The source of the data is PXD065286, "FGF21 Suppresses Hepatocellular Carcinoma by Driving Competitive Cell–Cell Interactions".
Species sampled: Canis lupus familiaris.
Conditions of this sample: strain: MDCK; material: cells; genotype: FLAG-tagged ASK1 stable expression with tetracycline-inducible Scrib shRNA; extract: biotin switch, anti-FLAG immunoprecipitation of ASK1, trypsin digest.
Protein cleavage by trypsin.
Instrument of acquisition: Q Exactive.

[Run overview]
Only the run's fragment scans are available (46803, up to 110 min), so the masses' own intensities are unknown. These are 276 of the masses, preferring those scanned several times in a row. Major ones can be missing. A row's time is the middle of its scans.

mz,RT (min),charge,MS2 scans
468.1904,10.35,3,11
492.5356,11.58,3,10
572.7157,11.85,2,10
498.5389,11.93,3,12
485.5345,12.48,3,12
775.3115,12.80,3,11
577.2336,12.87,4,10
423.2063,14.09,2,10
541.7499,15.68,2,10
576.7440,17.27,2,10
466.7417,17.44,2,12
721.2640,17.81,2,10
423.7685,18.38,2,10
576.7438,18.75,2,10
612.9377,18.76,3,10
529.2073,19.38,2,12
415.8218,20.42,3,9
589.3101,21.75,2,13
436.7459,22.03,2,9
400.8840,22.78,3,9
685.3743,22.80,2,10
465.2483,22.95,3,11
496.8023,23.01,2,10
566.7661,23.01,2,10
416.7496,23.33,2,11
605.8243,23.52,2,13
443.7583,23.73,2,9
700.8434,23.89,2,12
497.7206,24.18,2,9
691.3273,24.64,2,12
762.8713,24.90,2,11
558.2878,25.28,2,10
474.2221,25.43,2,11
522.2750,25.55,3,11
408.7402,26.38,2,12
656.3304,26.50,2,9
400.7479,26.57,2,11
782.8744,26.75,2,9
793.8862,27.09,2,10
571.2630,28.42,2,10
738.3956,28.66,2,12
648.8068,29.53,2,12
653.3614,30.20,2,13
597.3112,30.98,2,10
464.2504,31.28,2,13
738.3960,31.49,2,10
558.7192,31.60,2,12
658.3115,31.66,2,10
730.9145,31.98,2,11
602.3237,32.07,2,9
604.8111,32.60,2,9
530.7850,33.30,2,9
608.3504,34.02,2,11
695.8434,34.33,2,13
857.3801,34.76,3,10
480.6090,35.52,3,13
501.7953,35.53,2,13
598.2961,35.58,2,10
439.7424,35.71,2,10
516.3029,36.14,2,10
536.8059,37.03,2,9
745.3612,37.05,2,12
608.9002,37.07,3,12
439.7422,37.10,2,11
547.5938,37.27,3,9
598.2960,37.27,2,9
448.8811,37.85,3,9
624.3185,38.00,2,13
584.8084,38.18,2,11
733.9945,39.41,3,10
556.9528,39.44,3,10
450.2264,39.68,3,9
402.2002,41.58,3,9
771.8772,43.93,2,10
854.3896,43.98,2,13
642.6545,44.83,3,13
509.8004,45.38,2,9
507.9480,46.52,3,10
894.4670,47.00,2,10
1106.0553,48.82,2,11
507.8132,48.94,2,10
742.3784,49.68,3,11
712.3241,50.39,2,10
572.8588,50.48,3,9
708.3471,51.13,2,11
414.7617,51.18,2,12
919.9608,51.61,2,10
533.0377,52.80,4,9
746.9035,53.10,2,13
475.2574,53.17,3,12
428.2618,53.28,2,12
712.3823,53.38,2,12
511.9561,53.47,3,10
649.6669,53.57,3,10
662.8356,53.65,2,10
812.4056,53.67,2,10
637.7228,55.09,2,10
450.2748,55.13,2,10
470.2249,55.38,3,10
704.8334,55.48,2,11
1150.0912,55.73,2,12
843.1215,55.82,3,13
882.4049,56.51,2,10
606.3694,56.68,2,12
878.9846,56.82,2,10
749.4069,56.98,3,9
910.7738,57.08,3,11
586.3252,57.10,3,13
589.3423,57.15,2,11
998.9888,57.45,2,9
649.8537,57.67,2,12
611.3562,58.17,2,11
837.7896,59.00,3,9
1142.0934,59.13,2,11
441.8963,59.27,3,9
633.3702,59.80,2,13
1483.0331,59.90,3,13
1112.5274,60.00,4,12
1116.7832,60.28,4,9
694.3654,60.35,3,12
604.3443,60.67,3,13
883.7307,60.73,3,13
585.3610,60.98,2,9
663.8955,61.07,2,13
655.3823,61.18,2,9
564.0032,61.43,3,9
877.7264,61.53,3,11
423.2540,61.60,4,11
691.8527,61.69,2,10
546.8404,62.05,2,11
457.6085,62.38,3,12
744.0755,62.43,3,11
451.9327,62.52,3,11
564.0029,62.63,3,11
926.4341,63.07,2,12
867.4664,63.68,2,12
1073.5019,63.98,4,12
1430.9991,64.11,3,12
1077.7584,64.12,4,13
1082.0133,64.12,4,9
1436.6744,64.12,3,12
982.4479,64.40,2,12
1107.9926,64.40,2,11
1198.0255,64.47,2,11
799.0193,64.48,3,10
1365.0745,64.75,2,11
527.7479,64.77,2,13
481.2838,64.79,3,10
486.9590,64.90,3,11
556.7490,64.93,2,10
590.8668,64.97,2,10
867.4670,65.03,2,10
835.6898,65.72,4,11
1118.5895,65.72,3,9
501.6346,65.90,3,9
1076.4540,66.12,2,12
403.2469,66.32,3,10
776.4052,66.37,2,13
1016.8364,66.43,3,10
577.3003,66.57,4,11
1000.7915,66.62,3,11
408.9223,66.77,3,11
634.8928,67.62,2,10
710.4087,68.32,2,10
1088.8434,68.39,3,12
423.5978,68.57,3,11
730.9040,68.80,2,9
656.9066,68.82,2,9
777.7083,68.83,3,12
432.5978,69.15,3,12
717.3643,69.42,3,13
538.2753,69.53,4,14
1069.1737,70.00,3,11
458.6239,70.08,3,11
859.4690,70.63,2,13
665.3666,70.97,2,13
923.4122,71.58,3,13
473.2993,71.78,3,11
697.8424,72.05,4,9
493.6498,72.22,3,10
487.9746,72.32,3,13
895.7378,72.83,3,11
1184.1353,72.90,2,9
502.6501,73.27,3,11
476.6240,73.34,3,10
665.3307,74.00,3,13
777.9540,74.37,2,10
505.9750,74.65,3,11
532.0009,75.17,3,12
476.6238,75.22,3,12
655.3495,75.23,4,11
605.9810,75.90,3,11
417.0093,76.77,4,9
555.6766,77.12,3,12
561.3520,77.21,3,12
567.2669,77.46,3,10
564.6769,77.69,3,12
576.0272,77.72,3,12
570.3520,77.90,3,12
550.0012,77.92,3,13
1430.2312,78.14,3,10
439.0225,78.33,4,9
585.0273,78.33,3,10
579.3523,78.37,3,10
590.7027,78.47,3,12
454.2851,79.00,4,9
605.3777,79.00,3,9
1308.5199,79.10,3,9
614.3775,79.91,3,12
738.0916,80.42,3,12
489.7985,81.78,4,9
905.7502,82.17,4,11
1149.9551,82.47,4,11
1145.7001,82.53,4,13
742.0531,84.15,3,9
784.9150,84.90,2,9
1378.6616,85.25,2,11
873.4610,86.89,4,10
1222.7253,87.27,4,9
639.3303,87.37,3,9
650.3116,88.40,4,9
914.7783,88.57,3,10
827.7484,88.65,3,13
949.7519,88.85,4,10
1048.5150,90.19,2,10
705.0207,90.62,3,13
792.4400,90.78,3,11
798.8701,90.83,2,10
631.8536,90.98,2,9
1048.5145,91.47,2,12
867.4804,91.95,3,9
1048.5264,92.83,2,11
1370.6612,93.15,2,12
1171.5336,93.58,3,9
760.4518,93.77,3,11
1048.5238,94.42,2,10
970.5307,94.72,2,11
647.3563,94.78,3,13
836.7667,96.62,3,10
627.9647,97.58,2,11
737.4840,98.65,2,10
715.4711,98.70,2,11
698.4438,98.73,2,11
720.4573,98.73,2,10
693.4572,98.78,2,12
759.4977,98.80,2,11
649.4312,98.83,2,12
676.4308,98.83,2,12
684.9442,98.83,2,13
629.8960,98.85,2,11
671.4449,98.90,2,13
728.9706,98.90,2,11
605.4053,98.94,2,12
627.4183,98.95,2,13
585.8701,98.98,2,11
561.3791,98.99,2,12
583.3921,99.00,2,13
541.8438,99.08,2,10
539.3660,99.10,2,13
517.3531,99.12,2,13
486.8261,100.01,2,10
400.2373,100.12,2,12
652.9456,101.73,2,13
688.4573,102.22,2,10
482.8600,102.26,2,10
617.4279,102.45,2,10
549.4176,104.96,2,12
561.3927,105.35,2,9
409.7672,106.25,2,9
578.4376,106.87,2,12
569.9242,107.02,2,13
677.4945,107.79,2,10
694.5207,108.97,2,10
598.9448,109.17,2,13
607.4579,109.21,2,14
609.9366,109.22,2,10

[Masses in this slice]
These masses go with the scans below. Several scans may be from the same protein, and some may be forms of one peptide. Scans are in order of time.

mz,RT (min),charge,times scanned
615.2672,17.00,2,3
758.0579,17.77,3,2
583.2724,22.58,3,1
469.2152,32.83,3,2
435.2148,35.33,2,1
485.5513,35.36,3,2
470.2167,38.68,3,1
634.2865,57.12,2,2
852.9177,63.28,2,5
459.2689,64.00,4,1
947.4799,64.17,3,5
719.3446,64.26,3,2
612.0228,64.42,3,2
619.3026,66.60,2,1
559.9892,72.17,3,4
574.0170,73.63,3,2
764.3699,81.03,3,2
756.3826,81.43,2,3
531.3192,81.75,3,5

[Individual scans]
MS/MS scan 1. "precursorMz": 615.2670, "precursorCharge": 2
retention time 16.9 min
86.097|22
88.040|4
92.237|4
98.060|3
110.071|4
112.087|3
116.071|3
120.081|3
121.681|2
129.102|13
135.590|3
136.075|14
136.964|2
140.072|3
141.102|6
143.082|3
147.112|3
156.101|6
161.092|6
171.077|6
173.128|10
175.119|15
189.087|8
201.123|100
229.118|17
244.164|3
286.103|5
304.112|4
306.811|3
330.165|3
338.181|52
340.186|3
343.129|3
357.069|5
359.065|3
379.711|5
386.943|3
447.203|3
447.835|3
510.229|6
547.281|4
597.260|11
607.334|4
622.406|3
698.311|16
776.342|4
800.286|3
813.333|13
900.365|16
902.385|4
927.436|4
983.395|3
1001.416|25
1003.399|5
Best hit: DITSDTSGDYR (confidence 0.99)
Matched peaks:
86.097|22 = Imm-L/I
88.040|4 = a1
92.237|4 = ?
98.060|3 = ?
110.071|4 = ?
112.087|3 = Imm-R-17
116.071|3 = ?
120.081|3 = ?
121.681|2 = ?
129.102|13 = ?
135.590|3 = ?
136.075|14 = Imm-Y
136.964|2 = ?
140.072|3 = ?
141.102|6 = ?
143.082|3 = ?
147.112|3 = ?
156.101|6 = ?
161.092|6 = internal TS-28
171.077|6 = internal TS-18
173.128|10 = ?
175.119|15 = y1
189.087|8 = internal TS
201.123|100 = a2
229.118|17 = b2
244.164|3 = ?
286.103|5 = internal TSD-18
304.112|4 = internal TSD
306.811|3 = ?
330.165|3 = b3
338.181|52 = y2
340.186|3 = ?
343.129|3 = ?
357.069|5 = ?
359.065|3 = ?
379.711|5 = ?
386.943|3 = ?
447.203|3 = ?
447.835|3 = ?
510.229|6 = y4
547.281|4 = ?
597.260|11 = y5
607.334|4 = ?
622.406|3 = ?
698.311|16 = y6
776.342|4 = ?
800.286|3 = ?
813.333|13 = y7
900.365|16 = y8
902.385|4 = ?
927.436|4 = ?
983.395|3 = y9-18
1001.416|25 = y9
1003.399|5 = ?

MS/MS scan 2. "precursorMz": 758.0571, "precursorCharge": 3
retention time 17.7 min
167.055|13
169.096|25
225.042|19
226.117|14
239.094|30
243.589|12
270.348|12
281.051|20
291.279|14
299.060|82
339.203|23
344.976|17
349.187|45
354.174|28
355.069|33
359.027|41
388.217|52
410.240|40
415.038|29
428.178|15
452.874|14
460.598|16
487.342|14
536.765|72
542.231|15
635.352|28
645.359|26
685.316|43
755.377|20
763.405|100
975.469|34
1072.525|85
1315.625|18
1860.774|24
Best hit: APLQPQQPPATAPGSADEKPSGK (confidence 0.90)
Matched peaks:
167.055|13 = ?
169.096|25 = b2
225.042|19 = ?
226.117|14 = internal QP
239.094|30 = ?
243.589|12 = ?
270.348|12 = ?
281.051|20 = ?
291.279|14 = ?
299.060|82 = ?
339.203|23 = internal PLQ
344.976|17 = ?
349.187|45 = ?
354.174|28 = internal QPQ
355.069|33 = ?
359.027|41 = ?
388.217|52 = y4
410.240|40 = b4
415.038|29 = ?
428.178|15 = internal PGSAD
452.874|14 = ?
460.598|16 = ?
487.342|14 = ?
536.765|72 = y11^2
542.231|15 = ?
635.352|28 = b6
645.359|26 = y6
685.316|43 = ?
755.377|20 = y16^2
763.405|100 = b7
975.469|34 = y10
1072.525|85 = y11
1315.625|18 = ?
1860.774|24 = ?

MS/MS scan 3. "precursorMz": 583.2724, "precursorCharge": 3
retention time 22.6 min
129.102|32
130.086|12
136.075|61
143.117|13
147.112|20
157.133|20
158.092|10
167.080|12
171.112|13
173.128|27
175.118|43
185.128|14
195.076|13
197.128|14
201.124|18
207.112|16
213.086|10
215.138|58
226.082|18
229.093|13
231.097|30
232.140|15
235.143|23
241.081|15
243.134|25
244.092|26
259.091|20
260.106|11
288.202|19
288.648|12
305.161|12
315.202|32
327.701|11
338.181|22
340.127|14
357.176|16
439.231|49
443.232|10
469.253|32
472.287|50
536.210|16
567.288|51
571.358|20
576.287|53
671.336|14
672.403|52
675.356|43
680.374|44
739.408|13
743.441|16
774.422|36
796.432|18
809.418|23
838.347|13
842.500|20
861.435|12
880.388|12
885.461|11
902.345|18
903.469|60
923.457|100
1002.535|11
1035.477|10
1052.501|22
Best hit: EEMQNNVEVVHTYR (confidence 0.99)
Matched peaks:
129.102|32 = ?
130.086|12 = ?
136.075|61 = Imm-Y
143.117|13 = ?
147.112|20 = ?
157.133|20 = ?
158.092|10 = y1-17
167.080|12 = ?
171.112|13 = ?
173.128|27 = ?
175.118|43 = y1
185.128|14 = ?
195.076|13 = ?
197.128|14 = ?
201.124|18 = ?
207.112|16 = ?
213.086|10 = ?
215.138|58 = ?
226.082|18 = ?
229.093|13 = ?
231.097|30 = a2
232.140|15 = ?
235.143|23 = ?
241.081|15 = b2-18
243.134|25 = ?
244.092|26 = ?
259.091|20 = b2
260.106|11 = ?
288.202|19 = ?
288.648|12 = y4^2
305.161|12 = ?
315.202|32 = ?
327.701|11 = ?
338.181|22 = y2
340.127|14 = ?
357.176|16 = ?
439.231|49 = y3
443.232|10 = y7-18^2
469.253|32 = ?
472.287|50 = ?
536.210|16 = ?
567.288|51 = ?
571.358|20 = ?
576.287|53 = y4
671.336|14 = y11-17^2
672.403|52 = ?
675.356|43 = y5
680.374|44 = ?
739.408|13 = ?
743.441|16 = ?
774.422|36 = y6
796.432|18 = ?
809.418|23 = ?
838.347|13 = ?
842.500|20 = ?
861.435|12 = ?
880.388|12 = ?
885.461|11 = y7-18
902.345|18 = ?
903.469|60 = y7
923.457|100 = ?
1002.535|11 = y8
1035.477|10 = ?
1052.501|22 = ?

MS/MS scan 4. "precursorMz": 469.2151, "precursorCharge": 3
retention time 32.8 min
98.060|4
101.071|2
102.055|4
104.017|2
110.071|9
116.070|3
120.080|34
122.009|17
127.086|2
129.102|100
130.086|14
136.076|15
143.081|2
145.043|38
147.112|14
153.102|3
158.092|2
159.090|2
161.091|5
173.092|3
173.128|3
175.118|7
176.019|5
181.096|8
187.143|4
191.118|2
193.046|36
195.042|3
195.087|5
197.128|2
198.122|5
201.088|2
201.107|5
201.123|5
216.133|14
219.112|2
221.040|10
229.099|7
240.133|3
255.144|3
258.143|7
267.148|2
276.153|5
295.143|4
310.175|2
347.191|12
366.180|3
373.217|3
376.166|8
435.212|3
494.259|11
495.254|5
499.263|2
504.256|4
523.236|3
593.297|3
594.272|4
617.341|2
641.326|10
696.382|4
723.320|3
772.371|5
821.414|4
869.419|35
Best hit: C[+45.9877]ATSKPMFFAEK (confidence 0.90)
Matched peaks:
98.060|4 = ?
101.071|2 = ?
102.055|4 = Imm-E
104.017|2 = ?
110.071|9 = ?
116.070|3 = ?
120.080|34 = Imm-F
122.009|17 = a1
127.086|2 = ?
129.102|100 = y1-18
130.086|14 = y1-17
136.076|15 = ?
143.081|2 = ?
145.043|38 = ?
147.112|14 = y1
153.102|3 = ?
158.092|2 = ?
159.090|2 = ?
161.091|5 = ?
173.092|3 = ?
173.128|3 = ?
175.118|7 = ?
176.019|5 = ?
181.096|8 = ?
187.143|4 = ?
191.118|2 = ?
193.046|36 = a2
195.042|3 = ?
195.087|5 = ?
197.128|2 = ?
198.122|5 = ?
201.088|2 = ?
201.107|5 = ?
201.123|5 = ?
216.133|14 = ?
219.112|2 = ?
221.040|10 = b2
229.099|7 = ?
240.133|3 = ?
255.144|3 = ?
258.143|7 = y2-18
267.148|2 = ?
276.153|5 = y2
295.143|4 = ?
310.175|2 = ?
347.191|12 = y3
366.180|3 = internal FFA
373.217|3 = ?
376.166|8 = internal PMF
435.212|3 = y7^2
494.259|11 = y4
495.254|5 = ?
499.263|2 = y8^2
504.256|4 = ?
523.236|3 = internal PMFF
593.297|3 = y10^2
594.272|4 = internal PMFFA
617.341|2 = ?
641.326|10 = y5
696.382|4 = ?
723.320|3 = ?
772.371|5 = y6
821.414|4 = ?
869.419|35 = y7

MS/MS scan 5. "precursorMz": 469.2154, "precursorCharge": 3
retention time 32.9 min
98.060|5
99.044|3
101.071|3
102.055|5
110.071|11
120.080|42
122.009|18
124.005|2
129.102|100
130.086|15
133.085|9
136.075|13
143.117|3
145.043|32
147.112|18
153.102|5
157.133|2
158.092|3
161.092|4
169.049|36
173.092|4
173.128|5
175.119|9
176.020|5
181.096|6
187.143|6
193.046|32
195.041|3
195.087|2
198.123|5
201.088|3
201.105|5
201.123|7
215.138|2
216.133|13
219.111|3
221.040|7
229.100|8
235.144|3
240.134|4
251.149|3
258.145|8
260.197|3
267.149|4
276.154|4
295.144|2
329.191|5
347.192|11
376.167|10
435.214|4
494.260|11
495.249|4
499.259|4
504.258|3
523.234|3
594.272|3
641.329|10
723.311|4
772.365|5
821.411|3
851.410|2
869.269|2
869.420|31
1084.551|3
Same precursor as scan 4 and at about the same time. Shared peaks include that scan's y2, y3, y4, y5, y6, y7, y7^2 and y8^2.
Best hit: C[+45.9877]ATSKPMFFAEK (confidence 0.90)
Matched peaks:
98.060|5 = ?
99.044|3 = ?
101.071|3 = ?
102.055|5 = Imm-E
110.071|11 = ?
120.080|42 = Imm-F
122.009|18 = a1
124.005|2 = ?
129.102|100 = y1-18
130.086|15 = y1-17
133.085|9 = ?
136.075|13 = ?
143.117|3 = ?
145.043|32 = ?
147.112|18 = y1
153.102|5 = ?
157.133|2 = ?
158.092|3 = ?
161.092|4 = ?
169.049|36 = ?
173.092|4 = ?
173.128|5 = ?
175.119|9 = ?
176.020|5 = ?
181.096|6 = ?
187.143|6 = ?
193.046|32 = a2
195.041|3 = ?
195.087|2 = ?
198.123|5 = ?
201.088|3 = ?
201.105|5 = ?
201.123|7 = ?
215.138|2 = ?
216.133|13 = ?
219.111|3 = ?
221.040|7 = b2
229.100|8 = ?
235.144|3 = ?
240.134|4 = ?
251.149|3 = ?
258.145|8 = y2-18
260.197|3 = ?
267.149|4 = ?
276.154|4 = y2
295.144|2 = ?
329.191|5 = ?
347.192|11 = y3
376.167|10 = internal PMF
435.214|4 = y7^2
494.260|11 = y4
495.249|4 = ?
499.259|4 = y8^2
504.258|3 = ?
523.234|3 = internal PMFF
594.272|3 = internal PMFFA
641.329|10 = y5
723.311|4 = internal PMFFAE
772.365|5 = y6
821.411|3 = ?
851.410|2 = y7-18
869.269|2 = ?
869.420|31 = y7
1084.551|3 = y9

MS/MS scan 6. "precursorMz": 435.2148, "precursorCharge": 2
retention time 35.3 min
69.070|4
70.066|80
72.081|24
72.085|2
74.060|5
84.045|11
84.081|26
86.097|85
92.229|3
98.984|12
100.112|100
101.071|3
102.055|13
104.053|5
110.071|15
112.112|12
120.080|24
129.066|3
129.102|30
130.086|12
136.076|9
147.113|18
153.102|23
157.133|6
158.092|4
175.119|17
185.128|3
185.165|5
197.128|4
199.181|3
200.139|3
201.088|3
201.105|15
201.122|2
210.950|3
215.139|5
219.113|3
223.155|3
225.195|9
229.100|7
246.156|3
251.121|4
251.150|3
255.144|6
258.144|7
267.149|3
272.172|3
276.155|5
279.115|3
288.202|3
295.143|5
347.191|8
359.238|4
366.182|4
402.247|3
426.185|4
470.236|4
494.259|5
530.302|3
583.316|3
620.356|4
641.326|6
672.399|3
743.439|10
Against scan 4, the neutral mass is about 536.21 Da lighter. The peaks in common include that scan's y1, y2, y3, y4 and y5.
Best hit: PMFFAEK (confidence 0.80)
Matched peaks:
69.070|4 = ?
70.066|80 = Imm-P
72.081|24 = ?
72.085|2 = ?
74.060|5 = ?
84.045|11 = Imm-E-18
84.081|26 = Imm-K-17
86.097|85 = ?
92.229|3 = ?
98.984|12 = ?
100.112|100 = ?
101.071|3 = ?
102.055|13 = Imm-E
104.053|5 = Imm-M
110.071|15 = ?
112.112|12 = ?
120.080|24 = Imm-F
129.066|3 = ?
129.102|30 = y1-18
130.086|12 = y1-17
136.076|9 = ?
147.113|18 = y1
153.102|23 = ?
157.133|6 = ?
158.092|4 = ?
175.119|17 = ?
185.128|3 = ?
185.165|5 = ?
197.128|4 = ?
199.181|3 = ?
200.139|3 = ?
201.088|3 = ?
201.105|15 = a2
201.122|2 = ?
210.950|3 = ?
215.139|5 = ?
219.113|3 = ?
223.155|3 = ?
225.195|9 = ?
229.100|7 = b2
246.156|3 = ?
251.121|4 = ?
251.150|3 = ?
255.144|6 = ?
258.144|7 = y2-18
267.149|3 = ?
272.172|3 = ?
276.155|5 = y2
279.115|3 = ?
288.202|3 = ?
295.143|5 = ?
347.191|8 = y3
359.238|4 = ?
366.182|4 = internal FFA
402.247|3 = ?
426.185|4 = internal MFF
470.236|4 = ?
494.259|5 = y4
530.302|3 = ?
583.316|3 = ?
620.356|4 = ?
641.326|6 = y5
672.399|3 = ?
743.439|10 = ?

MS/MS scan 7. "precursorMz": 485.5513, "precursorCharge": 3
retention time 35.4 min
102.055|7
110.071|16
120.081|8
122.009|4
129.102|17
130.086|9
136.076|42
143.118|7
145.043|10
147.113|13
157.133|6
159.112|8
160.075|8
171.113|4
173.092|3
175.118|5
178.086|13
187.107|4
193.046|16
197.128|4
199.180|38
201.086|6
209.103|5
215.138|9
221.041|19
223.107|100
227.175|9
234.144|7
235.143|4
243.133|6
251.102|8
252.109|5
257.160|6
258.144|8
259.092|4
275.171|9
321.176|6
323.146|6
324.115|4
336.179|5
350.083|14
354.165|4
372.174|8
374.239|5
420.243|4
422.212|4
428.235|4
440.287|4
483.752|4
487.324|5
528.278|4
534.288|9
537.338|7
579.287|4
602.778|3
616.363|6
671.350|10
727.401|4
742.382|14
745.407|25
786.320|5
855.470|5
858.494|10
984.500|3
Best hit: SYC[+45.9877]AEIAHNVSSK (confidence 0.90)
Matched peaks:
102.055|7 = Imm-E
110.071|16 = Imm-H
120.081|8 = ?
122.009|4 = ?
129.102|17 = y1-18
130.086|9 = y1-17
136.076|42 = Imm-Y
143.118|7 = ?
145.043|10 = ?
147.113|13 = y1
157.133|6 = ?
159.112|8 = internal VS-28
160.075|8 = ?
171.113|4 = ?
173.092|3 = internal AE-28
175.118|5 = ?
178.086|13 = ?
187.107|4 = internal VS
193.046|16 = internal C[+45.9877]A-28
197.128|4 = ?
199.180|38 = ?
201.086|6 = internal AE
209.103|5 = internal AH
215.138|9 = internal EI-28
221.041|19 = internal C[+45.9877]A
223.107|100 = a2
227.175|9 = ?
234.144|7 = y2
235.143|4 = ?
243.133|6 = internal EI
251.102|8 = b2
252.109|5 = internal HN
257.160|6 = ?
258.144|8 = ?
259.092|4 = ?
275.171|9 = ?
321.176|6 = y3
323.146|6 = internal AHN
324.115|4 = ?
336.179|5 = y6^2
350.083|14 = internal C[+45.9877]AE
354.165|4 = ?
372.174|8 = ?
374.239|5 = ?
420.243|4 = y4
422.212|4 = internal AHNV
428.235|4 = y8^2
440.287|4 = ?
483.752|4 = y9-18^2
487.324|5 = ?
528.278|4 = y10^2
534.288|9 = y5
537.338|7 = ?
579.287|4 = ?
602.778|3 = y11^2
616.363|6 = ?
671.350|10 = y6
727.401|4 = ?
742.382|14 = y7
745.407|25 = ?
786.320|5 = ?
855.470|5 = y8
858.494|10 = ?
984.500|3 = y9

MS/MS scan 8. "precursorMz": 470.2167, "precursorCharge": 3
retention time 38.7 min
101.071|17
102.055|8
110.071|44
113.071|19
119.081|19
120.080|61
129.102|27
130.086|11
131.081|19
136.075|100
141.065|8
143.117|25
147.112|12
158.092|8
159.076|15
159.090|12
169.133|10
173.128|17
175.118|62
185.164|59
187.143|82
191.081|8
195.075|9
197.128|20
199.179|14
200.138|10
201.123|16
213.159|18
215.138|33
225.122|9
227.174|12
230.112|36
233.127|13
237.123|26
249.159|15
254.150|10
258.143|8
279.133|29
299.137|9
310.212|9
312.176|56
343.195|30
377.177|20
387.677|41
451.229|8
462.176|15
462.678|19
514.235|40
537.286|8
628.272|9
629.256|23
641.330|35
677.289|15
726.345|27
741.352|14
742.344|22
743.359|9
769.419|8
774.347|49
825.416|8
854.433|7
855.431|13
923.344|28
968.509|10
Best hit: GTLTLC[+45.9877]PYHSDR (confidence 0.90)
Matched peaks:
101.071|17 = ?
102.055|8 = ?
110.071|44 = Imm-H
113.071|19 = ?
119.081|19 = ?
120.080|61 = ?
129.102|27 = ?
130.086|11 = ?
131.081|19 = a2
136.075|100 = Imm-Y
141.065|8 = b2-18
143.117|25 = ?
147.112|12 = ?
158.092|8 = y1-17
159.076|15 = b2
159.090|12 = ?
169.133|10 = ?
173.128|17 = ?
175.118|62 = y1
185.164|59 = ?
187.143|82 = ?
191.081|8 = ?
195.075|9 = ?
197.128|20 = ?
199.179|14 = ?
200.138|10 = ?
201.123|16 = ?
213.159|18 = ?
215.138|33 = ?
225.122|9 = ?
227.174|12 = ?
230.112|36 = ?
233.127|13 = ?
237.123|26 = ?
249.159|15 = ?
254.150|10 = b3-18
258.143|8 = ?
279.133|29 = ?
299.137|9 = ?
310.212|9 = ?
312.176|56 = ?
343.195|30 = ?
377.177|20 = y3
387.677|41 = y6^2
451.229|8 = ?
462.176|15 = y7^2
462.678|19 = ?
514.235|40 = y4
537.286|8 = ?
628.272|9 = ?
629.256|23 = ?
641.330|35 = ?
677.289|15 = y5
726.345|27 = ?
741.352|14 = ?
742.344|22 = ?
743.359|9 = ?
769.419|8 = ?
774.347|49 = y6
825.416|8 = ?
854.433|7 = ?
855.431|13 = ?
923.344|28 = y7
968.509|10 = ?

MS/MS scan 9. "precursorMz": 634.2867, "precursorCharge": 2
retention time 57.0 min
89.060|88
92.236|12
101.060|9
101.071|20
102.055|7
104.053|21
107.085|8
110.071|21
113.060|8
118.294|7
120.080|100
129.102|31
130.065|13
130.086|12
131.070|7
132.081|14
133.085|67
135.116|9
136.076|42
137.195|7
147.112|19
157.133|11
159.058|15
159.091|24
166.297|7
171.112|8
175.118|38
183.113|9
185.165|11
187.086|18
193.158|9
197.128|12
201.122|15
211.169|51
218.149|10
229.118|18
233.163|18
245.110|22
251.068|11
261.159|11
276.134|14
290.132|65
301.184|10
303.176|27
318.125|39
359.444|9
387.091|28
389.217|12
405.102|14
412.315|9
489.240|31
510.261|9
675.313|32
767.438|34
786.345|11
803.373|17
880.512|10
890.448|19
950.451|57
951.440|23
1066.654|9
Best hit: MWFQWGEQR (confidence 0.99)
Matched peaks:
89.060|88 = ?
92.236|12 = ?
101.060|9 = ?
101.071|20 = Imm-Q
102.055|7 = Imm-E
104.053|21 = Imm-M
107.085|8 = ?
110.071|21 = ?
113.060|8 = ?
118.294|7 = ?
120.080|100 = Imm-F
129.102|31 = ?
130.065|13 = ?
130.086|12 = ?
131.070|7 = ?
132.081|14 = ?
133.085|67 = ?
135.116|9 = ?
136.076|42 = ?
137.195|7 = ?
147.112|19 = ?
157.133|11 = ?
159.058|15 = ?
159.091|24 = Imm-W
166.297|7 = ?
171.112|8 = ?
175.118|38 = y1
183.113|9 = ?
185.165|11 = ?
187.086|18 = ?
193.158|9 = ?
197.128|12 = ?
201.122|15 = ?
211.169|51 = ?
218.149|10 = ?
229.118|18 = ?
233.163|18 = ?
245.110|22 = ?
251.068|11 = ?
261.159|11 = ?
276.134|14 = ?
290.132|65 = a2
301.184|10 = ?
303.176|27 = y2
318.125|39 = b2
359.444|9 = ?
387.091|28 = ?
389.217|12 = ?
405.102|14 = ?
412.315|9 = ?
489.240|31 = y4
510.261|9 = ?
675.313|32 = y5
767.438|34 = ?
786.345|11 = y6-17
803.373|17 = y6
880.512|10 = ?
890.448|19 = ?
950.451|57 = y7
951.440|23 = ?
1066.654|9 = ?

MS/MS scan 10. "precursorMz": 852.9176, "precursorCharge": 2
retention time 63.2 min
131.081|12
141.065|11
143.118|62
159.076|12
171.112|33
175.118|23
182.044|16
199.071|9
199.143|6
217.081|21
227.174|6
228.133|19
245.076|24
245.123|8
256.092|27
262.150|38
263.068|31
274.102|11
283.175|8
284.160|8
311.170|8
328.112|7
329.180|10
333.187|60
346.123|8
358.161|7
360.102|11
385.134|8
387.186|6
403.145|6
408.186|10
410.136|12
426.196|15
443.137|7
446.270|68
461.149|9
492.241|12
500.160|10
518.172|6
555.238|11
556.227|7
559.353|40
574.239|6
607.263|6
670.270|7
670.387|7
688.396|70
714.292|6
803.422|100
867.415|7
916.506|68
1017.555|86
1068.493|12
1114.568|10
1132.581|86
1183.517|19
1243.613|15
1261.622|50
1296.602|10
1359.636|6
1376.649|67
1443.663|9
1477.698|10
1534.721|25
Best hit: GLGTDEDTLDEILASR (confidence 0.99)
Matched peaks:
131.081|12 = internal GT-28
141.065|11 = internal GT-18
143.118|62 = a2
159.076|12 = internal GT
171.112|33 = b2
175.118|23 = y1
182.044|16 = ?
199.071|9 = internal TD-18
199.143|6 = ?
217.081|21 = internal TD
227.174|6 = internal IL
228.133|19 = b3
245.076|24 = internal DE
245.123|8 = y2-17
256.092|27 = internal GTD-18
262.150|38 = y2
263.068|31 = ?
274.102|11 = internal GTD
283.175|8 = ?
284.160|8 = ?
311.170|8 = b4-18
328.112|7 = internal TDE-18
329.180|10 = b4
333.187|60 = y3
346.123|8 = internal TDE
358.161|7 = internal LDE
360.102|11 = internal DED
385.134|8 = ?
387.186|6 = internal LGTD
403.145|6 = internal GTDE
408.186|10 = ?
410.136|12 = ?
426.196|15 = b5-18
443.137|7 = ?
446.270|68 = y4
461.149|9 = internal TDED
492.241|12 = ?
500.160|10 = ?
518.172|6 = ?
555.238|11 = b6-18
556.227|7 = ?
559.353|40 = y5
574.239|6 = ?
607.263|6 = ?
670.270|7 = b7-18
670.387|7 = y6-18
688.396|70 = y6
714.292|6 = ?
803.422|100 = y7
867.415|7 = ?
916.506|68 = y8
1017.555|86 = y9
1068.493|12 = ?
1114.568|10 = y10-18
1132.581|86 = y10
1183.517|19 = ?
1243.613|15 = y11-18
1261.622|50 = y11
1296.602|10 = ?
1359.636|6 = ?
1376.649|67 = y12
1443.663|9 = ?
1477.698|10 = y13
1534.721|25 = y14
Another precursor seems to contribute: DM(+15.99)FLDSNFLDTESR [z=2] - 263.068: b2, 410.136: b3, 492.241: y4, 607.263: y5, 867.415: y7, 1068.493: y9, 1183.517: y10, 1296.602: y11, 1443.663: y12

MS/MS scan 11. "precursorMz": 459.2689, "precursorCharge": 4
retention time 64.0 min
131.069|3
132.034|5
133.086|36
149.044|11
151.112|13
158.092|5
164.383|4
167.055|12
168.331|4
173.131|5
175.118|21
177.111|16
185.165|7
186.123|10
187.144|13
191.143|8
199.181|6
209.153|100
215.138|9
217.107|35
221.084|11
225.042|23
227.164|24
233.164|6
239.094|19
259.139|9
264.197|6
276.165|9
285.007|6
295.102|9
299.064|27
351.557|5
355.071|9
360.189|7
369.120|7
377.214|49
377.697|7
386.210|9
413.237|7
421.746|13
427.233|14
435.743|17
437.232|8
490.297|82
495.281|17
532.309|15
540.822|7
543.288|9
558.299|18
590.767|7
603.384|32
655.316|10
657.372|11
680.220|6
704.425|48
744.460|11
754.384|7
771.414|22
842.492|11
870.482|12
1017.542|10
Best hit: RKGTDVNVFITILTTR (confidence 0.99)
Matched peaks:
131.069|3 = ?
132.034|5 = ?
133.086|36 = ?
149.044|11 = ?
151.112|13 = ?
158.092|5 = y1-17
164.383|4 = ?
167.055|12 = ?
168.331|4 = ?
173.131|5 = ?
175.118|21 = y1
177.111|16 = ?
185.165|7 = ?
186.123|10 = internal KG
187.144|13 = internal IT-28
191.143|8 = ?
199.181|6 = ?
209.153|100 = ?
215.138|9 = internal IT
217.107|35 = ?
221.084|11 = ?
225.042|23 = ?
227.164|24 = ?
233.164|6 = ?
239.094|19 = ?
259.139|9 = y2-17
264.197|6 = ?
276.165|9 = y2
285.007|6 = ?
295.102|9 = ?
299.064|27 = ?
351.557|5 = ?
355.071|9 = ?
360.189|7 = y3-17
369.120|7 = ?
377.214|49 = y3
377.697|7 = b7-17^2
386.210|9 = b7^2
413.237|7 = ?
421.746|13 = ?
427.233|14 = b8-17^2
435.743|17 = b8^2
437.232|8 = ?
490.297|82 = y4
495.281|17 = ?
532.309|15 = ?
540.822|7 = ?
543.288|9 = ?
558.299|18 = b5
590.767|7 = ?
603.384|32 = y5
655.316|10 = ?
657.372|11 = b6
680.220|6 = ?
704.425|48 = y6
744.460|11 = ?
754.384|7 = b7-17
771.414|22 = b7
842.492|11 = ?
870.482|12 = b8
1017.542|10 = b9

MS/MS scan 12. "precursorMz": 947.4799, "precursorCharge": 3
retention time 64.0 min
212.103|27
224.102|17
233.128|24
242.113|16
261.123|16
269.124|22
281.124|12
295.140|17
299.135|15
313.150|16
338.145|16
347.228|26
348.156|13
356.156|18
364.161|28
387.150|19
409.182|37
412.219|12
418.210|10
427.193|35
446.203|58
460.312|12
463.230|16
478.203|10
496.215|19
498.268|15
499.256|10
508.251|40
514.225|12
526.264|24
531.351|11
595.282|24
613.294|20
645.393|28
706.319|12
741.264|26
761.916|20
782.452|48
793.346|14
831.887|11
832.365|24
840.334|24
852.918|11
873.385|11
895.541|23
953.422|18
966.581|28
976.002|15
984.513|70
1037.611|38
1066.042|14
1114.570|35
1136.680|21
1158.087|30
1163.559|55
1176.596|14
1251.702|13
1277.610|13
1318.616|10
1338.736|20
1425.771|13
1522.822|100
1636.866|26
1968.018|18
Best hit: GGPGSAVSPYPSFNPSSDVAALHNAITVK (confidence 0.99)
Matched peaks:
212.103|27 = b3
224.102|17 = internal PGS-18
233.128|24 = internal PY-28
242.113|16 = internal PGS
261.123|16 = internal PY
269.124|22 = b4
281.124|12 = internal NPS-18
295.140|17 = ?
299.135|15 = internal NPS
313.150|16 = internal PGSA
338.145|16 = b5-18
347.228|26 = y3
348.156|13 = internal SPY
356.156|18 = b5
364.161|28 = ?
387.150|19 = internal PSSD
409.182|37 = b6-18
412.219|12 = internal PGSAV
418.210|10 = ?
427.193|35 = b6
446.203|58 = internal PSFN
460.312|12 = y4
463.230|16 = ?
478.203|10 = ?
496.215|19 = ?
498.268|15 = a7
499.256|10 = ?
508.251|40 = b7-18
514.225|12 = ?
526.264|24 = b7
531.351|11 = y5
595.282|24 = b8-18
613.294|20 = b8
645.393|28 = y6
706.319|12 = internal PYPSFN
741.264|26 = ?
761.916|20 = y15^2
782.452|48 = y7
793.346|14 = ?
831.887|11 = ?
832.365|24 = ?
840.334|24 = ?
852.918|11 = ?
873.385|11 = ?
895.541|23 = y8
953.422|18 = ?
966.581|28 = y9
976.002|15 = y19-17^2
984.513|70 = y19^2
1037.611|38 = y10
1066.042|14 = y20^2
1114.570|35 = y21^2
1136.680|21 = y11
1158.087|30 = y22^2
1163.559|55 = ?
1176.596|14 = ?
1251.702|13 = y12
1277.610|13 = ?
1318.616|10 = b14
1338.736|20 = y13
1425.771|13 = y14
1522.822|100 = y15
1636.866|26 = y16
1968.018|18 = y19

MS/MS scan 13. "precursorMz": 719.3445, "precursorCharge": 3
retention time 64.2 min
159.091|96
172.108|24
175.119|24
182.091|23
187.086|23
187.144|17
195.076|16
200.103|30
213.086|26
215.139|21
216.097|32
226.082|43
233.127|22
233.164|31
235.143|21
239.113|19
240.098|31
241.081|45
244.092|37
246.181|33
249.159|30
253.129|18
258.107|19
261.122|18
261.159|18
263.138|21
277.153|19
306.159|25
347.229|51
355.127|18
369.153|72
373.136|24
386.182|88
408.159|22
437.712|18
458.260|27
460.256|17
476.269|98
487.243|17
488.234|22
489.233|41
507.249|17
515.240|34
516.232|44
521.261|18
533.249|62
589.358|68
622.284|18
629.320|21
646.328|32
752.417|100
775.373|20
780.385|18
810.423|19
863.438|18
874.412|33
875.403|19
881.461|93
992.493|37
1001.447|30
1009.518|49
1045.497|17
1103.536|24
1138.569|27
Best hit: QAWFIENEEQEYIETVK (confidence 0.99)
Matched peaks:
159.091|96 = Imm-W
172.108|24 = a2
175.119|24 = ?
182.091|23 = b2-18
187.086|23 = ?
187.144|17 = ?
195.076|16 = ?
200.103|30 = b2
213.086|26 = ?
215.139|21 = ?
216.097|32 = internal EN-28
226.082|43 = internal EN-18
233.127|22 = ?
233.164|31 = internal FI-28
235.143|21 = ?
239.113|19 = ?
240.098|31 = internal EQ-18
241.081|45 = ?
244.092|37 = internal EN
246.181|33 = y2
249.159|30 = internal YI-28
253.129|18 = ?
258.107|19 = internal EQ
261.122|18 = ?
261.159|18 = internal FI
263.138|21 = ?
277.153|19 = internal YI
306.159|25 = ?
347.229|51 = y3
355.127|18 = internal ENE-18
369.153|72 = b3-17
373.136|24 = internal ENE
386.182|88 = b3
408.159|22 = ?
437.712|18 = ?
458.260|27 = y4-18
460.256|17 = ?
476.269|98 = y4
487.243|17 = ?
488.234|22 = ?
489.233|41 = ?
507.249|17 = ?
515.240|34 = b4-18
516.232|44 = b4-17
521.261|18 = ?
533.249|62 = b4
589.358|68 = y5
622.284|18 = ?
629.320|21 = ?
646.328|32 = b5
752.417|100 = y6
775.373|20 = b6
780.385|18 = ?
810.423|19 = ?
863.438|18 = y7-18
874.412|33 = ?
875.403|19 = ?
881.461|93 = y7
992.493|37 = y8-17
1001.447|30 = b8-17
1009.518|49 = y8
1045.497|17 = ?
1103.536|24 = ?
1138.569|27 = y9

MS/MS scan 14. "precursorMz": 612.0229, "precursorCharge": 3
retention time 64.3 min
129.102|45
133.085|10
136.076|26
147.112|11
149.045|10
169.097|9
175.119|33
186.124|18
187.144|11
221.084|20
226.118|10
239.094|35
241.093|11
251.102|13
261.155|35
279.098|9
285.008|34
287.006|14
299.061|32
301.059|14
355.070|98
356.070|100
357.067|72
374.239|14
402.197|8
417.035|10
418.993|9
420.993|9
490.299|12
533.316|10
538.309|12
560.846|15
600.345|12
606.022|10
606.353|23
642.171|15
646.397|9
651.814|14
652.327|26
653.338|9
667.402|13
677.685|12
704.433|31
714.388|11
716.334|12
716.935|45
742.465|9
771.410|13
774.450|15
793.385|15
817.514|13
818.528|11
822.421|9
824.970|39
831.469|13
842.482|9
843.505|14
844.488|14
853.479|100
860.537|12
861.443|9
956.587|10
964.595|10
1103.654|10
Best hit: no peptide assigned

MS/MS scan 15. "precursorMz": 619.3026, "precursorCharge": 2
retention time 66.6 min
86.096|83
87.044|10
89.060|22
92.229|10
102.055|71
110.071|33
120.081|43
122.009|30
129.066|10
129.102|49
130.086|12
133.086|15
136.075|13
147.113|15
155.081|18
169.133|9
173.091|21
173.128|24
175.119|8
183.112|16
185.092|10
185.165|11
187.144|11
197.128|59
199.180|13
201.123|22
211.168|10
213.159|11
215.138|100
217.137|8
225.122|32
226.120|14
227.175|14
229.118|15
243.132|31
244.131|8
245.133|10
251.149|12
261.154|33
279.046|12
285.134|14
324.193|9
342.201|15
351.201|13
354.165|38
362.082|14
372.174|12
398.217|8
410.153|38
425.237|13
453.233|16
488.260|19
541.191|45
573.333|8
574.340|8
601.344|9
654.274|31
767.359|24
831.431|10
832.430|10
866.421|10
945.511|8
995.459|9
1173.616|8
Best hit: ELEVLLMC[+45.9877]NK (confidence 0.90)
Matched peaks:
86.096|83 = Imm-L/I
87.044|10 = ?
89.060|22 = ?
92.229|10 = ?
102.055|71 = a1
110.071|33 = ?
120.081|43 = ?
122.009|30 = ?
129.066|10 = ?
129.102|49 = y1-18
130.086|12 = y1-17
133.086|15 = ?
136.075|13 = ?
147.113|15 = y1
155.081|18 = ?
169.133|9 = ?
173.091|21 = ?
173.128|24 = ?
175.119|8 = ?
183.112|16 = ?
185.092|10 = ?
185.165|11 = internal VL-28
187.144|11 = ?
197.128|59 = ?
199.180|13 = internal LL-28
201.123|22 = internal EV-28
211.168|10 = ?
213.159|11 = internal VL
215.138|100 = a2
217.137|8 = internal LM-28
225.122|32 = b2-18
226.120|14 = ?
227.175|14 = internal LL
229.118|15 = internal EV
243.132|31 = b2
244.131|8 = y2-17
245.133|10 = internal LM
251.149|12 = ?
261.154|33 = y2
279.046|12 = ?
285.134|14 = ?
324.193|9 = internal LEV-18
342.201|15 = internal LEV
351.201|13 = ?
354.165|38 = b3-18
362.082|14 = ?
372.174|12 = b3
398.217|8 = ?
410.153|38 = y3
425.237|13 = ?
453.233|16 = b4-18
488.260|19 = ?
541.191|45 = y4
573.333|8 = ?
574.340|8 = ?
601.344|9 = ?
654.274|31 = y5
767.359|24 = y6
831.431|10 = ?
832.430|10 = ?
866.421|10 = y7
945.511|8 = ?
995.459|9 = y8
1173.616|8 = ?

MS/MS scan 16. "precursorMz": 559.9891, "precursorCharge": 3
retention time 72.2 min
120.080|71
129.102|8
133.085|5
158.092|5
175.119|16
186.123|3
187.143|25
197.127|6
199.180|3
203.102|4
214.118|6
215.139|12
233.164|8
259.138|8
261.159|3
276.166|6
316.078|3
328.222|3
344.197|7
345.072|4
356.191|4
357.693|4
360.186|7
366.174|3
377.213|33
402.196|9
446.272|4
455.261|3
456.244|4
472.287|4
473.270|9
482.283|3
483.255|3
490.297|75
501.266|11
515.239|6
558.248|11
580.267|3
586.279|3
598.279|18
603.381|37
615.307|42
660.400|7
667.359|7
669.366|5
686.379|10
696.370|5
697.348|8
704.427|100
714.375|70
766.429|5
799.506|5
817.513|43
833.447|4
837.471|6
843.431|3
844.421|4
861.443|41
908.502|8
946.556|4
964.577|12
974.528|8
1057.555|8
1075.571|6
Against scan 11, this peptide measures about 156.10 Da lighter. Shared peaks include that scan's y1, y2, y3, y4, y5 and y6. Shifted by that mass, divided by the ion's charge: that scan's b5 to 402.196 (b4 here), b6 to 501.266 (b5 here), b7 to 615.307 (b6 here), b8 to 714.375 (b7 here), b8^2 to 357.693 (b7^2 here).
Best hit: KGTDVNVFITILTTR (confidence 0.99)
Matched peaks:
120.080|71 = Imm-F
129.102|8 = ?
133.085|5 = ?
158.092|5 = y1-17
175.119|16 = y1
186.123|3 = b2
187.143|25 = internal IT-28
197.127|6 = internal IT-18
199.180|3 = ?
203.102|4 = internal TT
214.118|6 = internal VN
215.139|12 = internal IT
233.164|8 = internal FI-28
259.138|8 = y2-17
261.159|3 = internal FI
276.166|6 = y2
316.078|3 = ?
328.222|3 = internal ITI
344.197|7 = ?
345.072|4 = ?
356.191|4 = ?
357.693|4 = b7^2
360.186|7 = y3-17
366.174|3 = ?
377.213|33 = y3
402.196|9 = b4
446.272|4 = ?
455.261|3 = ?
456.244|4 = ?
472.287|4 = y4-18
473.270|9 = y4-17
482.283|3 = ?
483.255|3 = b5-18
490.297|75 = y4
501.266|11 = b5
515.239|6 = ?
558.248|11 = ?
580.267|3 = ?
586.279|3 = ?
598.279|18 = b6-17
603.381|37 = y5
615.307|42 = b6
660.400|7 = ?
667.359|7 = ?
669.366|5 = ?
686.379|10 = a7
696.370|5 = b7-18
697.348|8 = b7-17
704.427|100 = y6
714.375|70 = b7
766.429|5 = y14-18^2
799.506|5 = y7-18
817.513|43 = y7
833.447|4 = a8
837.471|6 = ?
843.431|3 = b8-18
844.421|4 = b8-17
861.443|41 = b8
908.502|8 = ?
946.556|4 = ?
964.577|12 = y8
974.528|8 = b9
1057.555|8 = b10-18
1075.571|6 = b10

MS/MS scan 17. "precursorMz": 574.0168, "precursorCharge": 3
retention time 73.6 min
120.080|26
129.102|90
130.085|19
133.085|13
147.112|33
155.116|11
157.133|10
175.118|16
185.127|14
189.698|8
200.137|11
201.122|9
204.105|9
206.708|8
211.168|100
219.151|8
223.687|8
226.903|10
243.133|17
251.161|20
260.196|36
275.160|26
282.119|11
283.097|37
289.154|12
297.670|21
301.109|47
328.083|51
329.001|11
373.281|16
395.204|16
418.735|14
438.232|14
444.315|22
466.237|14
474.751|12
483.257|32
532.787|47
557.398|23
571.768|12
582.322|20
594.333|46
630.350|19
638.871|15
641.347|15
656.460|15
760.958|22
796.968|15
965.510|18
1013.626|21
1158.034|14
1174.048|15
Best hit: KALSGHLEEVVLALLK (confidence 0.99)
Matched peaks:
120.080|26 = ?
129.102|90 = y1-18
130.085|19 = y1-17
133.085|13 = ?
147.112|33 = y1
155.116|11 = ?
157.133|10 = internal AL-28
175.118|16 = ?
185.127|14 = internal AL
189.698|8 = ?
200.137|11 = b2
201.122|9 = internal LS
204.105|9 = ?
206.708|8 = ?
211.168|100 = ?
219.151|8 = ?
223.687|8 = ?
226.903|10 = ?
243.133|17 = internal LE
251.161|20 = ?
260.196|36 = y2
275.160|26 = ?
282.119|11 = internal SGH
283.097|37 = ?
289.154|12 = b6-17^2
297.670|21 = b6^2
301.109|47 = ?
328.083|51 = ?
329.001|11 = ?
373.281|16 = y3
395.204|16 = internal LSGH
418.735|14 = b8^2
438.232|14 = ?
444.315|22 = y4
466.237|14 = ?
474.751|12 = b9-17^2
483.257|32 = b9^2
532.787|47 = b10^2
557.398|23 = y5
571.768|12 = ?
582.322|20 = b11^2
594.333|46 = b6
630.350|19 = b12-17^2
638.871|15 = b12^2
641.347|15 = ?
656.460|15 = y6
760.958|22 = y14^2
796.968|15 = ?
965.510|18 = b9
1013.626|21 = y9
1158.034|14 = ?
1174.048|15 = ?

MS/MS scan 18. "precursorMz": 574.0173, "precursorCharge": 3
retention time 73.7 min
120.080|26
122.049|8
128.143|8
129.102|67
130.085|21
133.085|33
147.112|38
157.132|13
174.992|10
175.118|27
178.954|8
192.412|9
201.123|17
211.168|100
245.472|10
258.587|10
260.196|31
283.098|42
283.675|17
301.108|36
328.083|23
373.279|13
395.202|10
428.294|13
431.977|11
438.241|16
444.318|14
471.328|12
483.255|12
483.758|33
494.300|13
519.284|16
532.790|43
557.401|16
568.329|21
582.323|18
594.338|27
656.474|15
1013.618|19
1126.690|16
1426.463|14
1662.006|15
Same precursor as scan 17 and at about the same time. Shared peaks include scan 17's b11^2, y1, y2, y3, y4, y5, y6 and y9.
Best hit: KALSGHLEEVVLALLK (confidence 0.99)
Matched peaks:
120.080|26 = ?
122.049|8 = ?
128.143|8 = ?
129.102|67 = y1-18
130.085|21 = y1-17
133.085|33 = ?
147.112|38 = y1
157.132|13 = ?
174.992|10 = ?
175.118|27 = ?
178.954|8 = ?
192.412|9 = ?
201.123|17 = ?
211.168|100 = ?
245.472|10 = ?
258.587|10 = ?
260.196|31 = y2
283.098|42 = ?
283.675|17 = ?
301.108|36 = ?
328.083|23 = ?
373.279|13 = y3
395.202|10 = internal LSGH
428.294|13 = ?
431.977|11 = ?
438.241|16 = ?
444.318|14 = y4
471.328|12 = ?
483.255|12 = b9^2
483.758|33 = ?
494.300|13 = ?
519.284|16 = ?
532.790|43 = b10^2
557.401|16 = y5
568.329|21 = ?
582.323|18 = b11^2
594.338|27 = b6
656.474|15 = y6
1013.618|19 = y9
1126.690|16 = y10
1426.463|14 = ?
1662.006|15 = ?

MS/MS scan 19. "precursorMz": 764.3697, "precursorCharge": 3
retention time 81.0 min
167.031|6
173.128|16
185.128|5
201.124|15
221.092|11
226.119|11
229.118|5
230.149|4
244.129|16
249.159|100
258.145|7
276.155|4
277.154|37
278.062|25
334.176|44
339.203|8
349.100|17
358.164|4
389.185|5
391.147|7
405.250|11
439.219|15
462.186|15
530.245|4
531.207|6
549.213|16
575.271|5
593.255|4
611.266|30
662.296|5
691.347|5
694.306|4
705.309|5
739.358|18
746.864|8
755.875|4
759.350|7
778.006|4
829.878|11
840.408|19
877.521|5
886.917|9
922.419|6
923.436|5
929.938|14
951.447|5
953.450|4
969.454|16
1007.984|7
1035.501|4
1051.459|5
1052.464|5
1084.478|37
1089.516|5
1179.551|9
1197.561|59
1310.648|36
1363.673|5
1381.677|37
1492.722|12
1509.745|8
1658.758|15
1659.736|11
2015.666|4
Best hit: LYGVSLC[+45.9877]QAILDETKGDYEK (confidence 0.90)
Matched peaks:
167.031|6 = ?
173.128|16 = internal SL-28
185.128|5 = internal AI
201.124|15 = internal SL
221.092|11 = internal YG
226.119|11 = internal GVS-18
229.118|5 = internal LD
230.149|4 = internal TK
244.129|16 = internal GVS
249.159|100 = a2
258.145|7 = y2-18
276.155|4 = y2
277.154|37 = b2
278.062|25 = internal C[+45.9877]Q
334.176|44 = b3
339.203|8 = ?
349.100|17 = internal C[+45.9877]QA
358.164|4 = internal LDE
389.185|5 = ?
391.147|7 = internal LC[+45.9877]Q
405.250|11 = ?
439.219|15 = y3
462.186|15 = internal LC[+45.9877]QA
530.245|4 = ?
531.207|6 = ?
549.213|16 = ?
575.271|5 = ?
593.255|4 = y5-18
611.266|30 = y5
662.296|5 = ?
691.347|5 = y12^2
694.306|4 = ?
705.309|5 = ?
739.358|18 = y6
746.864|8 = y13-17^2
755.875|4 = ?
759.350|7 = ?
778.006|4 = ?
829.878|11 = y14^2
840.408|19 = y7
877.521|5 = ?
886.917|9 = ?
922.419|6 = ?
923.436|5 = ?
929.938|14 = y16^2
951.447|5 = y8-18
953.450|4 = ?
969.454|16 = y8
1007.984|7 = y18^2
1035.501|4 = ?
1051.459|5 = ?
1052.464|5 = ?
1084.478|37 = y9
1089.516|5 = y19^2
1179.551|9 = y10-18
1197.561|59 = y10
1310.648|36 = y11
1363.673|5 = y12-18
1381.677|37 = y12
1492.722|12 = y13-17
1509.745|8 = y13
1658.758|15 = y14
1659.736|11 = ?
2015.666|4 = ?

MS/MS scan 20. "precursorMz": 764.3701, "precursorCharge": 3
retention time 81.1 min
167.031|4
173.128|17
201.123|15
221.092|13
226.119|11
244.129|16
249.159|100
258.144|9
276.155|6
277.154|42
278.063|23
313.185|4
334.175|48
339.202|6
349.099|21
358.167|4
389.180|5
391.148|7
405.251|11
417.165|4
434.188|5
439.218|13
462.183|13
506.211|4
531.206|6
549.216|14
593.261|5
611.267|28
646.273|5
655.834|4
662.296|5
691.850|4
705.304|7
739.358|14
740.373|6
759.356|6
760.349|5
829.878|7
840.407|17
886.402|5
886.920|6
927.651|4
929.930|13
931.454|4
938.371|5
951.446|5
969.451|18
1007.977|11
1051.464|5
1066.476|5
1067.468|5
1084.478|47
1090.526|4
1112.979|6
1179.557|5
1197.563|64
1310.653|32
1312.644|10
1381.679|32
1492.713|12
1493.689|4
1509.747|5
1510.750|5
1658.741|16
The same precursor as scan 19 and at about the same time. Shared peaks include that scan's y10, y11, y12, y13, y14, y14^2, y16^2 and y18^2.
Best hit: LYGVSLC[+45.9877]QAILDETKGDYEK (confidence 0.90)
Matched peaks:
167.031|4 = ?
173.128|17 = internal SL-28
201.123|15 = internal SL
221.092|13 = internal YG
226.119|11 = internal GVS-18
244.129|16 = internal GVS
249.159|100 = a2
258.144|9 = y2-18
276.155|6 = y2
277.154|42 = b2
278.063|23 = internal C[+45.9877]Q
313.185|4 = internal QAI
334.175|48 = b3
339.202|6 = ?
349.099|21 = internal C[+45.9877]QA
358.167|4 = ?
389.180|5 = ?
391.148|7 = internal LC[+45.9877]Q
405.251|11 = ?
417.165|4 = ?
434.188|5 = ?
439.218|13 = y3
462.183|13 = internal LC[+45.9877]QA
506.211|4 = ?
531.206|6 = ?
549.216|14 = ?
593.261|5 = y5-18
611.267|28 = y5
646.273|5 = ?
655.834|4 = y11^2
662.296|5 = ?
691.850|4 = ?
705.304|7 = ?
739.358|14 = y6
740.373|6 = ?
759.356|6 = ?
760.349|5 = ?
829.878|7 = y14^2
840.407|17 = y7
886.402|5 = ?
886.920|6 = ?
927.651|4 = ?
929.930|13 = y16^2
931.454|4 = ?
938.371|5 = ?
951.446|5 = y8-18
969.451|18 = y8
1007.977|11 = y18^2
1051.464|5 = ?
1066.476|5 = y9-18
1067.468|5 = ?
1084.478|47 = y9
1090.526|4 = ?
1112.979|6 = ?
1179.557|5 = y10-18
1197.563|64 = y10
1310.653|32 = y11
1312.644|10 = ?
1381.679|32 = y12
1492.713|12 = y13-17
1493.689|4 = ?
1509.747|5 = y13
1510.750|5 = y13 isotope
1658.741|16 = y14

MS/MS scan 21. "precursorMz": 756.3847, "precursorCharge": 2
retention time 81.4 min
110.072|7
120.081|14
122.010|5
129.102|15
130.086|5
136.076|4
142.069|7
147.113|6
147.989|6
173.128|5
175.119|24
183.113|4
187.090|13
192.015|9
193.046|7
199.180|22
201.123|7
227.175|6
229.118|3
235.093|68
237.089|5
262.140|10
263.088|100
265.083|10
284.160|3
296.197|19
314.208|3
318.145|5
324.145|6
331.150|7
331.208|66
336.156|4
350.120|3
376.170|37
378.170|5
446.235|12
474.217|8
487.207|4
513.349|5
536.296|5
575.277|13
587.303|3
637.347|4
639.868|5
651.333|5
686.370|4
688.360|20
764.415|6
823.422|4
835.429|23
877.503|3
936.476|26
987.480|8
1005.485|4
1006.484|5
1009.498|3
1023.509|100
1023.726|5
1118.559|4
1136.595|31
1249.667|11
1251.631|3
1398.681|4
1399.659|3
Best hit: LC[+45.9877]LISTFLEDGVR (confidence 0.90)
Matched peaks:
110.072|7 = ?
120.081|14 = Imm-F
122.010|5 = ?
129.102|15 = ?
130.086|5 = ?
136.076|4 = ?
142.069|7 = ?
147.113|6 = ?
147.989|6 = ?
173.128|5 = internal IS-28
175.119|24 = y1
183.113|4 = internal IS-18
187.090|13 = ?
192.015|9 = ?
193.046|7 = ?
199.180|22 = internal LI-28
201.123|7 = internal IS
227.175|6 = internal LI
229.118|3 = ?
235.093|68 = a2
237.089|5 = ?
262.140|10 = ?
263.088|100 = b2
265.083|10 = ?
284.160|3 = ?
296.197|19 = internal LIS-18
314.208|3 = internal LIS
318.145|5 = internal STF-18
324.145|6 = ?
331.150|7 = ?
331.208|66 = y3
336.156|4 = internal STF
350.120|3 = ?
376.170|37 = b3
378.170|5 = ?
446.235|12 = y4
474.217|8 = ?
487.207|4 = ?
513.349|5 = ?
536.296|5 = ?
575.277|13 = y5
587.303|3 = ?
637.347|4 = ?
639.868|5 = ?
651.333|5 = ?
686.370|4 = ?
688.360|20 = y6
764.415|6 = ?
823.422|4 = ?
835.429|23 = y7
877.503|3 = ?
936.476|26 = y8
987.480|8 = ?
1005.485|4 = ?
1006.484|5 = y9-17
1009.498|3 = ?
1023.509|100 = y9
1023.726|5 = ?
1118.559|4 = ?
1136.595|31 = y10
1249.667|11 = y11
1251.631|3 = ?
1398.681|4 = y12
1399.659|3 = ?

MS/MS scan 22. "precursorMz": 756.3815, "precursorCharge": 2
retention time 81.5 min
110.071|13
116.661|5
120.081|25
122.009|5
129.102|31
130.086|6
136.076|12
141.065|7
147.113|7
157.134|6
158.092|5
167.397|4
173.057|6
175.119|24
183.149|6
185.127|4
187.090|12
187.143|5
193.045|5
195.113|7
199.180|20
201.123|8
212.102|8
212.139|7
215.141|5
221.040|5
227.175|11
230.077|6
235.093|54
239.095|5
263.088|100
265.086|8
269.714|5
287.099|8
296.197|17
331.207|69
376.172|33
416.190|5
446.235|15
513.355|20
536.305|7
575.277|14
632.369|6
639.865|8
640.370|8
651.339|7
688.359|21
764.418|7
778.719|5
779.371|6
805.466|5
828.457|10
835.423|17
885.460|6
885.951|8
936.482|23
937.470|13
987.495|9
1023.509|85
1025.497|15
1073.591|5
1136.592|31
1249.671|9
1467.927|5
The same precursor as scan 21 and at about the same time. Recurring here: that scan's y4, y5, y6, y7, y8, y9, y10 and y11.
Best hit: LC[+45.9877]LISTFLEDGVR (confidence 0.90)
Matched peaks:
110.071|13 = ?
116.661|5 = ?
120.081|25 = Imm-F
122.009|5 = ?
129.102|31 = ?
130.086|6 = ?
136.076|12 = ?
141.065|7 = ?
147.113|7 = ?
157.134|6 = ?
158.092|5 = y1-17
167.397|4 = ?
173.057|6 = internal DG
175.119|24 = y1
183.149|6 = ?
185.127|4 = ?
187.090|12 = ?
187.143|5 = ?
193.045|5 = ?
195.113|7 = ?
199.180|20 = internal LI-28
201.123|8 = internal IS
212.102|8 = ?
212.139|7 = ?
215.141|5 = ?
221.040|5 = ?
227.175|11 = internal LI
230.077|6 = ?
235.093|54 = a2
239.095|5 = ?
263.088|100 = b2
265.086|8 = ?
269.714|5 = ?
287.099|8 = ?
296.197|17 = ?
331.207|69 = y3
376.172|33 = b3
416.190|5 = ?
446.235|15 = y4
513.355|20 = ?
536.305|7 = ?
575.277|14 = y5
632.369|6 = ?
639.865|8 = ?
640.370|8 = ?
651.339|7 = ?
688.359|21 = y6
764.418|7 = ?
778.719|5 = ?
779.371|6 = ?
805.466|5 = ?
828.457|10 = ?
835.423|17 = y7
885.460|6 = ?
885.951|8 = ?
936.482|23 = y8
937.470|13 = ?
987.495|9 = ?
1023.509|85 = y9
1025.497|15 = ?
1073.591|5 = ?
1136.592|31 = y10
1249.671|9 = y11
1467.927|5 = ?

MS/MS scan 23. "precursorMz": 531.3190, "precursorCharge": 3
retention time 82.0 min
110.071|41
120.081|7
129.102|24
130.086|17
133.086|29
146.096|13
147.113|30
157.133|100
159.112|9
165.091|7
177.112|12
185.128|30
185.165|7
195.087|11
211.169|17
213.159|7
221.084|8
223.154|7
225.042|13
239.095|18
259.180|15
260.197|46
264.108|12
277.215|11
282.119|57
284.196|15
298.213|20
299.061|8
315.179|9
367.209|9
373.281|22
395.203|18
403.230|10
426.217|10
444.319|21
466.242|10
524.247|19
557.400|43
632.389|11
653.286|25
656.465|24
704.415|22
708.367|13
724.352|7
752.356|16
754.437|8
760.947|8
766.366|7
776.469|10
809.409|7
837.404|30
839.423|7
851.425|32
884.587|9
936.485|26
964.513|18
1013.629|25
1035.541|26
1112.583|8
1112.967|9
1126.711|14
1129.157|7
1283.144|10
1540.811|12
Against scan 17, this peptide measures about 128.09 Da lighter. Shared peaks include scan 17's y1, y2, y3, y4, y5, y6, y9 and y14^2. Moved by the same mass: scan 17's b6 to 466.242 (b5 here), b9 to 837.404 (b8 here).
Best hit: ALSGHLEEVVLALLK (confidence 0.99)
Matched peaks:
110.071|41 = Imm-H
120.081|7 = ?
129.102|24 = y1-18
130.086|17 = y1-17
133.086|29 = ?
146.096|13 = ?
147.113|30 = y1
157.133|100 = a2
159.112|9 = ?
165.091|7 = ?
177.112|12 = ?
185.128|30 = b2
185.165|7 = internal VL-28
195.087|11 = internal GH
211.169|17 = ?
213.159|7 = internal VL
221.084|8 = ?
223.154|7 = ?
225.042|13 = ?
239.095|18 = ?
259.180|15 = ?
260.197|46 = y2
264.108|12 = internal SGH-18
277.215|11 = ?
282.119|57 = internal SGH
284.196|15 = internal VLA
298.213|20 = internal LAL
299.061|8 = ?
315.179|9 = ?
367.209|9 = ?
373.281|22 = y3
395.203|18 = internal LSGH
403.230|10 = ?
426.217|10 = ?
444.319|21 = y4
466.242|10 = b5
524.247|19 = ?
557.400|43 = y5
632.389|11 = y11^2
653.286|25 = ?
656.465|24 = y6
704.415|22 = y13^2
708.367|13 = b7
724.352|7 = ?
752.356|16 = ?
754.437|8 = ?
760.947|8 = y14^2
766.366|7 = ?
776.469|10 = ?
809.409|7 = ?
837.404|30 = b8
839.423|7 = ?
851.425|32 = ?
884.587|9 = y8
936.485|26 = b9
964.513|18 = ?
1013.629|25 = y9
1035.541|26 = b10
1112.583|8 = ?
1112.967|9 = ?
1126.711|14 = y10
1129.157|7 = ?
1283.144|10 = ?
1540.811|12 = ?

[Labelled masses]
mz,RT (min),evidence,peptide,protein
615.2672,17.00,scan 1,DITSDTSGDYR,Annexin (A0A8C0Q5K3)
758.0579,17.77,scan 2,APLQPQQPPATAPGSADEKPSGK,PSMD2
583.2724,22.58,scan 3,EEMQNNVEVVHTYR,NDRG1
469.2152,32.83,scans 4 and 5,C[+45.9877]ATSKPMFFAEK,Annexin (A0A8C0Q5K3)
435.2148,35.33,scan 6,PMFFAEK (uncertain),"Annexin (A0A8C0Q5K3), if the peptide is right"
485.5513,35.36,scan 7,SYC[+45.9877]AEIAHNVSSK,RPL32
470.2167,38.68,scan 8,GTLTLC[+45.9877]PYHSDR,PSMD2
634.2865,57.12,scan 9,MWFQWGEQR,SURF4
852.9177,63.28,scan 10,GLGTDEDTLDEILASR,Annexin (A0A8C0Q5K3)
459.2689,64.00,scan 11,RKGTDVNVFITILTTR,Annexin (A0A8C0Q5K3)
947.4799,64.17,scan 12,GGPGSAVSPYPSFNPSSDVAALHNAITVK,Annexin (A0A8C0Q5K3)
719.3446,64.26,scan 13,QAWFIENEEQEYIETVK,Annexin (A0A8C0Q5K3)
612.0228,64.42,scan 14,unknown,-
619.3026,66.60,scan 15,ELEVLLMC[+45.9877]NK,RPL32
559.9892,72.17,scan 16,KGTDVNVFITILTTR,Annexin (A0A8C0Q5K3)
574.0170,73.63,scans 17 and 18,KALSGHLEEVVLALLK,Annexin (A0A8C0Q5K3)
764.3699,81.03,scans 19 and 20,LYGVSLC[+45.9877]QAILDETKGDYEK,Annexin (A0A8C0Q5K3)
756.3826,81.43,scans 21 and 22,LC[+45.9877]LISTFLEDGVR,SURF4
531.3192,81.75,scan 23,ALSGHLEEVVLALLK,Annexin (A0A8C0Q5K3)

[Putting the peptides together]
- Scans 1, 4, 5, 10, 11, 12, 13, 16, 17, 18, 19, 20 and 23: 10 peptides of Annexin (A0A8C0Q5K3). These scans cover residues 32-48, 52-80, 120-135, 151-166, 189-199, 235-250, 292-303 and 340-359 of its 367 residues. Scan 6 may belong here too.
- Scans 2 and 8: 2 peptides of 26S proteasome non-ATPase regulatory subunit 2 (PSMD2, A0A8C0TS00). These scans cover residues 9-31 and 774-785 of its 908 residues.
- Scans 7 and 15: 2 peptides of Large ribosomal subunit protein eL32 (RPL32, E2RKA8). These scans cover residues 84-106 of its 135 residues.
- Scans 9, 21 and 22: 2 peptides of Surfeit locus protein 4 (SURF4, A0A8P0PG52). These scans cover residues 31-52 of its 271 residues.